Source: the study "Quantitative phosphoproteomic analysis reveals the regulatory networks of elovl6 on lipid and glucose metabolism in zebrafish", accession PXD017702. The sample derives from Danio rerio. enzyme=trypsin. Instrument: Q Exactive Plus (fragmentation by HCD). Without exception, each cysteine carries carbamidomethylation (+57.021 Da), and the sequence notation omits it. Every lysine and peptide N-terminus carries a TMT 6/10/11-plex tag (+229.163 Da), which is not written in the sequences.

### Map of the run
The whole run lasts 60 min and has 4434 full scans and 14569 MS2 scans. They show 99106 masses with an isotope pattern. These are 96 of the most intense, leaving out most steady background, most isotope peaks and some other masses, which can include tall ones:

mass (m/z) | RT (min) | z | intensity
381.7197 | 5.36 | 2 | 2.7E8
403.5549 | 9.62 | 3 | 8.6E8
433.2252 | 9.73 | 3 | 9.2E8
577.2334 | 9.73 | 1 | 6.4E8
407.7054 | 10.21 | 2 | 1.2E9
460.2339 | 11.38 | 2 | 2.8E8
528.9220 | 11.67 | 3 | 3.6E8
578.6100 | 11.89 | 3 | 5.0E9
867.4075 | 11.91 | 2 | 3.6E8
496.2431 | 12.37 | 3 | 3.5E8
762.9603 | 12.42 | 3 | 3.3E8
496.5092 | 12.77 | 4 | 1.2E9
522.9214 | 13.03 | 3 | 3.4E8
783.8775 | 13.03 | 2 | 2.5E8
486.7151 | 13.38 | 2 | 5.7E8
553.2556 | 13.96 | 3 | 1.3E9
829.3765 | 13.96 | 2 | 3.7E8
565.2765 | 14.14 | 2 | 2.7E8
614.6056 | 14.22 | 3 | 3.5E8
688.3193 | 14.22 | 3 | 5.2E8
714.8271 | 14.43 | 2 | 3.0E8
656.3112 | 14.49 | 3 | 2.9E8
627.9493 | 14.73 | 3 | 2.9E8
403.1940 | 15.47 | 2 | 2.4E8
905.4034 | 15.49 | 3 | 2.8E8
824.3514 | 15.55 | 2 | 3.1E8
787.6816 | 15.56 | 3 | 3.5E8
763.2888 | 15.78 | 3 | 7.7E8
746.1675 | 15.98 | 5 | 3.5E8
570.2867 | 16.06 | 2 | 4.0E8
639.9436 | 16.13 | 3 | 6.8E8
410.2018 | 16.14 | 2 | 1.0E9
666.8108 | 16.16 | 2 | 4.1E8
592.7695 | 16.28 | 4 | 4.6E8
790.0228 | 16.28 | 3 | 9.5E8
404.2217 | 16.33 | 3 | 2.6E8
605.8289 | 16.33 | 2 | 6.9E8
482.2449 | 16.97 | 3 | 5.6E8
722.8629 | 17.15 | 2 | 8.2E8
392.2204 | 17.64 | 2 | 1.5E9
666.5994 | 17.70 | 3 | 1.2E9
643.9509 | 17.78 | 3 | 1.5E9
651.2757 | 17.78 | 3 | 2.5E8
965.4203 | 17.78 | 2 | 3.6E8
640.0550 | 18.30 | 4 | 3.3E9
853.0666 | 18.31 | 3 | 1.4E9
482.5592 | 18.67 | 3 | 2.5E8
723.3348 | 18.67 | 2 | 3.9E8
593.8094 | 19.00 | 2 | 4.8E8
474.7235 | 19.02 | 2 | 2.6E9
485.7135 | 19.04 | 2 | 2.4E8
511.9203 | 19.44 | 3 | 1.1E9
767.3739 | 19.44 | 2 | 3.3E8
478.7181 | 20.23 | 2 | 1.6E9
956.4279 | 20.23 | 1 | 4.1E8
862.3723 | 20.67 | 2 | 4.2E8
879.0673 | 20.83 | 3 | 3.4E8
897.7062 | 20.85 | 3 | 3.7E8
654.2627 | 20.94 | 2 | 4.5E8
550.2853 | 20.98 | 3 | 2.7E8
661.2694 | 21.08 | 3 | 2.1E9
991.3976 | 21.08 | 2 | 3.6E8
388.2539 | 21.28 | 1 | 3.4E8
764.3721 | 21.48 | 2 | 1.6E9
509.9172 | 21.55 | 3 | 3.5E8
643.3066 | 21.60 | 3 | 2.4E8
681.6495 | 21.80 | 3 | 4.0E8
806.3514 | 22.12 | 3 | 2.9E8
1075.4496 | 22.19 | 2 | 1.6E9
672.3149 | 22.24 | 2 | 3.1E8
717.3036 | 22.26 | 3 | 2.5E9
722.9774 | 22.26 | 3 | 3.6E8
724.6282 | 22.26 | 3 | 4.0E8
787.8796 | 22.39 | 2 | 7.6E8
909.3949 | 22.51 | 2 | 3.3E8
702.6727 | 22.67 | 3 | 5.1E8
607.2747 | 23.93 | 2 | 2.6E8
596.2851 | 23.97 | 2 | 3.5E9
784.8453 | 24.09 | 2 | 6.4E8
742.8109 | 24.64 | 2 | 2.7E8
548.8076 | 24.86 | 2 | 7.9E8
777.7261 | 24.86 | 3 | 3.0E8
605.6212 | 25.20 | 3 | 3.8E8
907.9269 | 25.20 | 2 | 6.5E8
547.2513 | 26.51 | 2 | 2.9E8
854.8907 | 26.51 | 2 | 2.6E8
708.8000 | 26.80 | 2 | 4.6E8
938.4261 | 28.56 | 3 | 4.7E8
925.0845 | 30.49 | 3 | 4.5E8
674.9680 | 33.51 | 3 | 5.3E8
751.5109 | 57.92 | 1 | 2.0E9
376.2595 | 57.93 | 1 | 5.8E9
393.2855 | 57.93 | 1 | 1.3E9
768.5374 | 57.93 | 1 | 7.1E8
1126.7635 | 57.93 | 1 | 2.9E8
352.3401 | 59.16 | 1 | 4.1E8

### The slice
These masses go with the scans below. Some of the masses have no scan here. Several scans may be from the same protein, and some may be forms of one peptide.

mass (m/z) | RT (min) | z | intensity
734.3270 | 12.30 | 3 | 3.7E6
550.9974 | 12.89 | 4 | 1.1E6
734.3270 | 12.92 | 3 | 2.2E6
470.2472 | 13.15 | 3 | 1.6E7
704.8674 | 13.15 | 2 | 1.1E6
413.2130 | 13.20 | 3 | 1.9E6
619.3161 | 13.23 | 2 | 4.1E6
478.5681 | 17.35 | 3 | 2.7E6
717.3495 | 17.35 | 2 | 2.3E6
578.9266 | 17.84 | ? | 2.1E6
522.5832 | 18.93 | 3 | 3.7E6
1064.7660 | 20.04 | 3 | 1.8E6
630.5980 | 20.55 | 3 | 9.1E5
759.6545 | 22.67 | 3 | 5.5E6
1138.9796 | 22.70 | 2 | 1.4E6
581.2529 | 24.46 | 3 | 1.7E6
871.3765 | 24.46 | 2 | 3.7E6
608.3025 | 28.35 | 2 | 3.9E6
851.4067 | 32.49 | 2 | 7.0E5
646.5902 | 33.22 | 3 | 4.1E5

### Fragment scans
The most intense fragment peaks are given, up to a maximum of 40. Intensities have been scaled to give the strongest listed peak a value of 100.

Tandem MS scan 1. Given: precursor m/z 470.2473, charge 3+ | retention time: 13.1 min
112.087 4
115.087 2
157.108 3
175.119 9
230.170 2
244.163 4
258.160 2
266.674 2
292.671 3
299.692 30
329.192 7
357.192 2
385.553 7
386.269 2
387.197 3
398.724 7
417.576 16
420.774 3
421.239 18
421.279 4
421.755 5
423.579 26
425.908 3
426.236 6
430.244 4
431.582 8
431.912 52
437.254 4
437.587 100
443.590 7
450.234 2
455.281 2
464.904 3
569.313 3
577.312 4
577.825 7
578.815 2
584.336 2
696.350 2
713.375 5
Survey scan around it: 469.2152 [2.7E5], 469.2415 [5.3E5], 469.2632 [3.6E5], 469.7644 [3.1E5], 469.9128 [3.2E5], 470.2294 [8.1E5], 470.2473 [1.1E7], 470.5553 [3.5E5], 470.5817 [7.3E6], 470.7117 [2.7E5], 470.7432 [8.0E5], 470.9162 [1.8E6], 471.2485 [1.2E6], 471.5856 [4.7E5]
What it could be:
1. RES[Phospho]EIRPGR [99%]
Source protein: F-actin monooxygenase (mical2a, A0A8M9PQ90)
Fragment assignments:
437.587,parent-98^3
299.692,y5^2
175.119,y1
329.192,y3
398.724,y7-98^2
713.375,b4-98
112.087,imm(R-17)
157.108,y1-18
292.671,b3-98^2
357.192,b4-98^2
230.170,intact tag
386.269,b1
258.160,b2^2
584.336,b3-98

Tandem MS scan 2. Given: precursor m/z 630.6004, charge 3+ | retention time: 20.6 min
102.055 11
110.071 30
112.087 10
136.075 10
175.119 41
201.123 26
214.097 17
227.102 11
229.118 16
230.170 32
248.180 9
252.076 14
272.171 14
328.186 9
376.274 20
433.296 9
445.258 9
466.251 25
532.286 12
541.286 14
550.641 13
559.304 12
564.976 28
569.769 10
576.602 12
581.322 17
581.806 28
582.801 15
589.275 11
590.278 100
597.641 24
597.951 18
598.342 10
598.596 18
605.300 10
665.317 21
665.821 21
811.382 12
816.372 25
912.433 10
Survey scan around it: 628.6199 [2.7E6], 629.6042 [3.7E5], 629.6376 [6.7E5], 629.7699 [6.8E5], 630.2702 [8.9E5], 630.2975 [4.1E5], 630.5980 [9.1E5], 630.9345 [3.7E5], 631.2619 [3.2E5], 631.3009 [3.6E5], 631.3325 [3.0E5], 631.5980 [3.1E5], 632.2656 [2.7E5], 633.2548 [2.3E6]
What it could be:
1. MGGDPETLS[Phospho]M[Oxidation]HSM[Oxidation]R [35%]
2. MGGDPETLSM[Oxidation]HS[Phospho]M[Oxidation]R [20%]
3. MGGDPET[Phospho]LSM[Oxidation]HSM[Oxidation]R [5%]
The doubt is over which residue is modified.
Source protein: Plakophilin-3a isoform X1 (pkp3a, A0AC58IUL9), if the peptide is right
Fragment assignments under the best match:
590.278,b4
175.119,y1
230.170,intact tag
110.071,imm(H)
816.372,b6
597.951,parent-98^3
102.055,imm(E)
112.087,imm(R-17)

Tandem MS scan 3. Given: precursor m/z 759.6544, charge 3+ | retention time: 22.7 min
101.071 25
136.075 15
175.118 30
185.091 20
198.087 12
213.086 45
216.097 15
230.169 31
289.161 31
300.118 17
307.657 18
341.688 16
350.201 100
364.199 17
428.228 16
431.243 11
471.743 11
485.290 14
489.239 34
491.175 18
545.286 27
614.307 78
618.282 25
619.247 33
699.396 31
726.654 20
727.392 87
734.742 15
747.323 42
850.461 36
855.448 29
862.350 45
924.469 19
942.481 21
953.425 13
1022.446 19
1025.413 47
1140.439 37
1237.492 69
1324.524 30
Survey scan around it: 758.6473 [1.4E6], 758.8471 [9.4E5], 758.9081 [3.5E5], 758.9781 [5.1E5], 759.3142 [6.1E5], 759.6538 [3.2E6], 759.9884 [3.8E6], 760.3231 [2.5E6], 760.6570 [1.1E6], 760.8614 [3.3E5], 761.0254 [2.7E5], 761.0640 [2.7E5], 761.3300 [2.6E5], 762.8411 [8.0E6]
What it could be:
1. NSNS[Phospho]IQSPDYDEEAENR [99%]
Source protein: E3 ubiquitin-protein ligase XIAP (xiap, A2RV08)
Fragment assignments:
727.392,b5-98
614.307,b4-98
1237.492,y10
1025.413,y8
862.350,y7
213.086,internal-PD
747.323,y6
1140.439,y9
489.239,y4
619.247,y10^2
230.169,intact tag
289.161,y2
175.118,y1
1324.524,y11
855.448,b6-98
545.286,b3
101.071,imm(Q)
618.282,y5
942.481,b7-98
185.091,internal-SP
1022.446,b7-18
491.175,internal-PDYD
300.118,internal-SPD
136.075,imm(Y)
216.097,internal-QS
953.425,b6
198.087,internal-QS-18
431.243,b2

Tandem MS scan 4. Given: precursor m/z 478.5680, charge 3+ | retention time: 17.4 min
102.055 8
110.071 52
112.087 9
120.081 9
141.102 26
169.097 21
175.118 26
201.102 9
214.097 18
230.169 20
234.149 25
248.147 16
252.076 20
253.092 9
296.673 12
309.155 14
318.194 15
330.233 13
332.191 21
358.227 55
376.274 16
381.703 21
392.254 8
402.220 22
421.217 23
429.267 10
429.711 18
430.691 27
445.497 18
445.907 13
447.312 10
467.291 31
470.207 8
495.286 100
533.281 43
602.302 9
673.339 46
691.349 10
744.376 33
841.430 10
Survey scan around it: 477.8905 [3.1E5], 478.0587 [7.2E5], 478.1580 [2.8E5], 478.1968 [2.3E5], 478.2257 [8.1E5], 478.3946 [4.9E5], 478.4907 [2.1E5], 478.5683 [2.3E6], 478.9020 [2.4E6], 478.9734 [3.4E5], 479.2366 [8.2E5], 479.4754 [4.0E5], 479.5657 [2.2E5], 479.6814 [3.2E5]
What it could be:
1. QHPAAS[Phospho]PFNR [99%]
Source protein: Transmembrane protein 54b isoform X1 (tmem54b, A0AC58HYB6)
Fragment assignments:
495.286,b2
358.227,b1
110.071,imm(H)
673.339,y6-98
533.281,y4
744.376,y7-98
467.291,a2
141.102,internal-PA-28
175.118,y1
421.217,y8-98^2
402.220,b6-98^2
332.191,b4^2
169.097,internal-PA
230.169,intact tag
248.147,b2^2
445.907,parent-98^3
330.233,a1
296.673,b3^2
841.430,y8-98
602.302,y5-98
120.081,imm(F)
112.087,imm(R-17)
470.207,y8^2

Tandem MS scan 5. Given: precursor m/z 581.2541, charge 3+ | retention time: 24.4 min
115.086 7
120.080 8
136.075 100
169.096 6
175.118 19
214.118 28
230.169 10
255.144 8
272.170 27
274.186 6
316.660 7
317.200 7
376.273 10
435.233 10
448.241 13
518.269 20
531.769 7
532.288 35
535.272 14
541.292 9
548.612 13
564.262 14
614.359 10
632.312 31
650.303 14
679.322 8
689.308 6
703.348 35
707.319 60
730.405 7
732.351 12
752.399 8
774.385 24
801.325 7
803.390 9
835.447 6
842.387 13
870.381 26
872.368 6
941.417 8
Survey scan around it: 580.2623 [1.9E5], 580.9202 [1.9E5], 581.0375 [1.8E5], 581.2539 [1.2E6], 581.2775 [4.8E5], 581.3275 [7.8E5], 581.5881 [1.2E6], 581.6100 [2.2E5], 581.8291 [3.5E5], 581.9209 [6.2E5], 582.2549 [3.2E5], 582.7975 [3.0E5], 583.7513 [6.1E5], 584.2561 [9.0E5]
What it could be:
1. SMSN[Deamidated]GYAANT[Phospho]YPR [90%]
Source protein: Plakophilin-3a isoform X1 (pkp3a, A0AC58IUL9)
Fragment assignments:
136.075,imm(Y)
707.319,b5
703.348,y6-98
632.312,y5-98
272.170,y2
870.381,b6
774.385,y7-98
518.269,y4-98
175.118,y1
535.272,b3
650.303,b4
448.241,b2
842.387,a6
435.233,y3
230.169,intact tag
679.322,a5
255.144,y2-17
941.417,b7
317.200,b1
801.325,y6
316.660,y5-98^2
872.368,y7
689.308,b5-18

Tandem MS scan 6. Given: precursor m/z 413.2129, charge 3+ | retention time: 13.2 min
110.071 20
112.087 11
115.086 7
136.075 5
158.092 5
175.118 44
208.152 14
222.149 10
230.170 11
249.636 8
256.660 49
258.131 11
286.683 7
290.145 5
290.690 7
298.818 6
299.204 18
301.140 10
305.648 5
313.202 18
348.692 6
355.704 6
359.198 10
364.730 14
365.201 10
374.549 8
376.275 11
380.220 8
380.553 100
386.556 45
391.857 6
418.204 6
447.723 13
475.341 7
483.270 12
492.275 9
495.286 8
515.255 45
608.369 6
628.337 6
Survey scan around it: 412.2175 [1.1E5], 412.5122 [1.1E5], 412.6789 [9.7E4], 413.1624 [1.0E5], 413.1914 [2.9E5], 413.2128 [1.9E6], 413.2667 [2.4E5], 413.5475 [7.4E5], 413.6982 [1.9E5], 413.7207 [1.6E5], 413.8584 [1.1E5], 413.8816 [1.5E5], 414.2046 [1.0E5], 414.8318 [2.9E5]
What it could be:
1. RGS[Phospho]IPQDR [99%]
Source protein: KN motif and ankyrin repeat domain-containing protein 4 isoform X1 (kank4, A0AC58JVD6)
Fragment assignments:
380.553,parent-98^3
256.660,b3-98^2
515.255,y4
175.118,y1
313.202,b4-98^2
483.270,b7-98^2
230.170,intact tag
112.087,imm(R-17)
258.131,y4^2
222.149,b2^2
418.204,y3
628.337,y5
158.092,y1-17
305.648,b3^2
290.145,y2

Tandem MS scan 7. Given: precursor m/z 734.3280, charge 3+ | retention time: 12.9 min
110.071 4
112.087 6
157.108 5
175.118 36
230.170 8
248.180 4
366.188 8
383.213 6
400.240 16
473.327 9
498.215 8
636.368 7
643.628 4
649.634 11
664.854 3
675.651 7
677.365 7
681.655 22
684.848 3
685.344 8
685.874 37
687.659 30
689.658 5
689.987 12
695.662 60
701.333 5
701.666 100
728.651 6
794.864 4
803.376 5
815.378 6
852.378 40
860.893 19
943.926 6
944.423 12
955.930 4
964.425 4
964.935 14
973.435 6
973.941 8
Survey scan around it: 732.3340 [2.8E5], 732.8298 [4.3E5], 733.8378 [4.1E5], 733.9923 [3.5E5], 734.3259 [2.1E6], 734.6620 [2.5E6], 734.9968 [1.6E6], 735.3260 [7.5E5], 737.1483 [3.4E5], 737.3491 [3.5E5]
What it could be:
1. GGGGGGGGEEQSSWRDS[Phospho]RR [85%]
Source protein: Eukaryotic translation initiation factor 3 subunit A (eif3a, Q6PCR7)
Fragment assignments:
701.666,parent-98^3
852.378,b16^2
175.118,y1
400.240,y3-98
964.935,b18-98^2
944.423,b10
230.170,intact tag
498.215,y3
815.378,b9
728.651,parent-17^3
112.087,imm(R-17)
157.108,y1-18
794.864,b15^2

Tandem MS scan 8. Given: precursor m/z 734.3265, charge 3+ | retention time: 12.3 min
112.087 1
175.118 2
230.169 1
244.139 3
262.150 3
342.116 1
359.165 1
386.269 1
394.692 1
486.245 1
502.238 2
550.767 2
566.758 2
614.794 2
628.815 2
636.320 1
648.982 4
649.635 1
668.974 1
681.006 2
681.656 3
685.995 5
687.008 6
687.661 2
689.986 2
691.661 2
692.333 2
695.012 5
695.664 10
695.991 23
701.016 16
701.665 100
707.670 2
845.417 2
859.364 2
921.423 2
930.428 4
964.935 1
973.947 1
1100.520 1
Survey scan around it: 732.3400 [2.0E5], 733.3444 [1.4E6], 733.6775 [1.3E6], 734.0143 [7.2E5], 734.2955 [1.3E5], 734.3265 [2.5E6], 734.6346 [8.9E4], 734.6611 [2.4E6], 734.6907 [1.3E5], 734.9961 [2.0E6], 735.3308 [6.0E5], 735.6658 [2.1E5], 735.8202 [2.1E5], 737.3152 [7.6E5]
What it could be:
1. RGGGGGGGGEEQSSWRDS[Phospho]R [75%]
2. RGGGGGGGGEEQSS[Phospho]WRDSR [10%]
The doubt is over which residue is modified.
Source protein: Eukaryotic translation initiation factor 3 subunit A (eif3a, Q6PCR7)
Fragment assignments under the best match:
701.665,parent-98^3
930.428,b17^2
244.139,y2-98
859.364,y18-98^2
502.238,y8-98^2
566.758,y9-98^2
550.767,b11^2
175.118,y1
614.794,b12^2
921.423,b17-18^2
486.245,b10^2
386.269,b1
230.169,intact tag
112.087,imm(R-17)
359.165,y3-98
1100.520,b11
964.935,b18-98^2
394.692,y6-98^2
342.116,y2

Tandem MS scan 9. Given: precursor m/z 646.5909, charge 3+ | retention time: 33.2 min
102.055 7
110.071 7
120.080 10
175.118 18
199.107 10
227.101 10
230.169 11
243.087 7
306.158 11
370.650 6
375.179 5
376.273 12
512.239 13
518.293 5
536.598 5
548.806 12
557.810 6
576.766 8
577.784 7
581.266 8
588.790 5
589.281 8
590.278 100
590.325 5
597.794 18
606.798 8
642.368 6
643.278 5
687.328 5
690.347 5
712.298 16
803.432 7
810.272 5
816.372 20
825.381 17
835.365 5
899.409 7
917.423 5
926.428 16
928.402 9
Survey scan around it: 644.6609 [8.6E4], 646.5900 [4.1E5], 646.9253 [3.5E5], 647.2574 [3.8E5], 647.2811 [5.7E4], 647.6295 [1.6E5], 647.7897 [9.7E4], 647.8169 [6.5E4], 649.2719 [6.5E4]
What it could be:
1. MGGDPETLS[Phospho]MHS[Phospho]MR [98%]
Source protein: Plakophilin-3a isoform X1 (pkp3a, A0AC58IUL9)
Fragment assignments:
590.278,b4
816.372,b6
175.118,y1
512.239,y4-98
306.158,y2
230.169,intact tag
227.101,internal-PE
199.107,internal-PE-28
110.071,imm(H)
102.055,imm(E)
899.409,b7-18
810.272,y6-98
643.278,y5-98
917.423,b7
687.328,b5
375.179,y3-98

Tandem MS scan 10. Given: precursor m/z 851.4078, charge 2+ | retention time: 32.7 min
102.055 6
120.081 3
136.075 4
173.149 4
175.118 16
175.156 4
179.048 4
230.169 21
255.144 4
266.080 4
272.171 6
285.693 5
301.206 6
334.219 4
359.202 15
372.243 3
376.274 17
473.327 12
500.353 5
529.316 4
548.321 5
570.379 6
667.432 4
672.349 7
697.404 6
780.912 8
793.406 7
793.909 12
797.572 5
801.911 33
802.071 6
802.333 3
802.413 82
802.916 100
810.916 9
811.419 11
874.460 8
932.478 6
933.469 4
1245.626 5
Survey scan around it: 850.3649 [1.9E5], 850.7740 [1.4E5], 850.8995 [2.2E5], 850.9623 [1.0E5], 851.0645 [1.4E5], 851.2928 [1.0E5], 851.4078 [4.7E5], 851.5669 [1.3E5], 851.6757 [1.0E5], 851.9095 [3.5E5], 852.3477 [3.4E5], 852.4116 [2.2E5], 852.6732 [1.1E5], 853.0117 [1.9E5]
What it could be:
1. AQQDYIS[Phospho]LDSPR [90%]
Source protein: Intron Large complex component GCFC2 isoform X1 (gcfc2, A0A8M2B5P2)
Fragment assignments:
802.916,parent-98^2 iso1
802.413,parent-98^2
230.169,intact tag
175.118,y1
359.202,y3
672.349,b4
301.206,b1
932.478,y8-98
272.171,y2
1245.626,b9-98
136.075,imm(Y)
255.144,y2-17

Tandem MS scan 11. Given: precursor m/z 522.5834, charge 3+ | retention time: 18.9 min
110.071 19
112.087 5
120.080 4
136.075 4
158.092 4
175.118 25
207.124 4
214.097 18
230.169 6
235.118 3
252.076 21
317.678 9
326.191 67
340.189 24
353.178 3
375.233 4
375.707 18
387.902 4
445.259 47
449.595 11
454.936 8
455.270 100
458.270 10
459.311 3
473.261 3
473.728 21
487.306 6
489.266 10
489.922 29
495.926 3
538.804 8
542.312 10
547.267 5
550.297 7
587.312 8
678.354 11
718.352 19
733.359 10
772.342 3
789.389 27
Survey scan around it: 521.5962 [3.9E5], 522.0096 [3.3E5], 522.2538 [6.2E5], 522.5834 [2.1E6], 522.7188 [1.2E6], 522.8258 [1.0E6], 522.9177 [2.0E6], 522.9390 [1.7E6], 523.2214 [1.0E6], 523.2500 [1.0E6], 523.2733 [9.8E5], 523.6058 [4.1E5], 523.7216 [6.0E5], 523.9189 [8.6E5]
What it could be:
1. TNPHAMET[Phospho]ISR [98%]
Source protein: phosphoenolpyruvate carboxykinase (GTP) (pck2, Q6P3H6)
Fragment assignments:
445.259,b2
489.922,parent-98^3
789.389,y7-98
175.118,y1
340.189,b4^2
718.352,y6-98
110.071,imm(H)
375.707,b5^2
458.270,y4-98
542.312,b3
587.312,y5-98
230.169,intact tag
547.267,b8-98^2
112.087,imm(R-17)
375.233,y3
207.124,internal-PH-28
158.092,y1-17
235.118,internal-PH

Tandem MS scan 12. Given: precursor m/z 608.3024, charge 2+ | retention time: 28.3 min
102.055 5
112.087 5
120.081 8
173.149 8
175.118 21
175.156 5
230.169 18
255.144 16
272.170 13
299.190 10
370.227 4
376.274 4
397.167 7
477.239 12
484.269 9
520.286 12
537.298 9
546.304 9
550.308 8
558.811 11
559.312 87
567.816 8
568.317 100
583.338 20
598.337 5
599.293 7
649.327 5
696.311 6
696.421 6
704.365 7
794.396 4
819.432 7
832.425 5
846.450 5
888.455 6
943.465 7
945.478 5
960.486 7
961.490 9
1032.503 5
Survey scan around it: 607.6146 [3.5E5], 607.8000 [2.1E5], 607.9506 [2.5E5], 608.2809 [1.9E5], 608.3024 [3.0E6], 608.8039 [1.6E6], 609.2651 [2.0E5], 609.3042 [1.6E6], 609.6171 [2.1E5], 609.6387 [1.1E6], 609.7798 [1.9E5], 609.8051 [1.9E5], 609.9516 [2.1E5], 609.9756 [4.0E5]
What it could be:
1. S[Phospho]AVEFTPR [99%]
Source protein: Plakophilin-3a isoform X1 (pkp3a, A0AC58IUL9)
Fragment assignments:
559.312,parent-98^2
175.118,y1
230.169,intact tag
255.144,y2-17
272.170,y2
520.286,y4
120.081,imm(F)
397.167,b1
819.432,y7
599.293,parent-18^2
696.311,b4
102.055,imm(E)
649.327,y5
112.087,imm(R-17)
846.450,b6-98
598.337,b4-98
370.227,b2-98

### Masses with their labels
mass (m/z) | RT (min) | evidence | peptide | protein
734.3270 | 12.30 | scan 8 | RGGGGGGGGEEQSSWRDS[Phospho]R (site uncertain) | eif3a
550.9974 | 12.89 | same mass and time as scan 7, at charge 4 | GGGGGGGGEEQSSWRDS[Phospho]RR | eif3a
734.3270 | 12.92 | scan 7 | GGGGGGGGEEQSSWRDS[Phospho]RR | eif3a
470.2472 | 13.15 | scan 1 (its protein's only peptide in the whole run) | RES[Phospho]EIRPGR | mical2a (rests on one peptide)
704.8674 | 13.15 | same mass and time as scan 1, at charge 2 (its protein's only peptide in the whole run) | RES[Phospho]EIRPGR | mical2a (rests on one peptide)
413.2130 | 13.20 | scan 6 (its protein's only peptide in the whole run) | RGS[Phospho]IPQDR | kank4 (rests on one peptide)
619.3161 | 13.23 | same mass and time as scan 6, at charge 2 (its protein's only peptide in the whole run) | RGS[Phospho]IPQDR | kank4 (rests on one peptide)
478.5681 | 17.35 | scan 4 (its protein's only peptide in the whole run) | QHPAAS[Phospho]PFNR | tmem54b (rests on one peptide)
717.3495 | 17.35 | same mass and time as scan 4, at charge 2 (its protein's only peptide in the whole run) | QHPAAS[Phospho]PFNR | tmem54b (rests on one peptide)
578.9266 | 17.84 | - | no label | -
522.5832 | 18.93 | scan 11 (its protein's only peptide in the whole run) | TNPHAMET[Phospho]ISR | pck2 (rests on one peptide)
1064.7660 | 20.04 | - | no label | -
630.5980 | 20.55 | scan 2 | MGGDPETLS[Phospho]M[Oxidation]HSM[Oxidation]R (only a guess) | pkp3a, if the peptide is right
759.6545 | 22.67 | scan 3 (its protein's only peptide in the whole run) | NSNS[Phospho]IQSPDYDEEAENR | xiap (rests on one peptide)
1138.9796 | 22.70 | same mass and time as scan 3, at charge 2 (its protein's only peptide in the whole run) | NSNS[Phospho]IQSPDYDEEAENR | xiap (rests on one peptide)
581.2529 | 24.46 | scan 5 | SMSN[Deamidated]GYAANT[Phospho]YPR | pkp3a
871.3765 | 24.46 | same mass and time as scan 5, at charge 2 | SMSN[Deamidated]GYAANT[Phospho]YPR | pkp3a
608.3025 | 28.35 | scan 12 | S[Phospho]AVEFTPR | pkp3a
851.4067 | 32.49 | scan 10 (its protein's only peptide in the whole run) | AQQDYIS[Phospho]LDSPR | gcfc2 (rests on one peptide)
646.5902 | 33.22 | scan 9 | MGGDPETLS[Phospho]MHS[Phospho]MR | pkp3a

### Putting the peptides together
- Scans 5, 9 and 12: 3 peptides of Plakophilin-3a isoform X1 (pkp3a, A0AC58IUL9). These scans cover residues 123-130, 189-202 and 236-248 of its 869 residues. Scan 2 may belong here too.
- Scans 7 and 8: 2 peptides of Eukaryotic translation initiation factor 3 subunit A (eif3a, Q6PCR7). These scans cover residues 1150-1169 of its 1267 residues.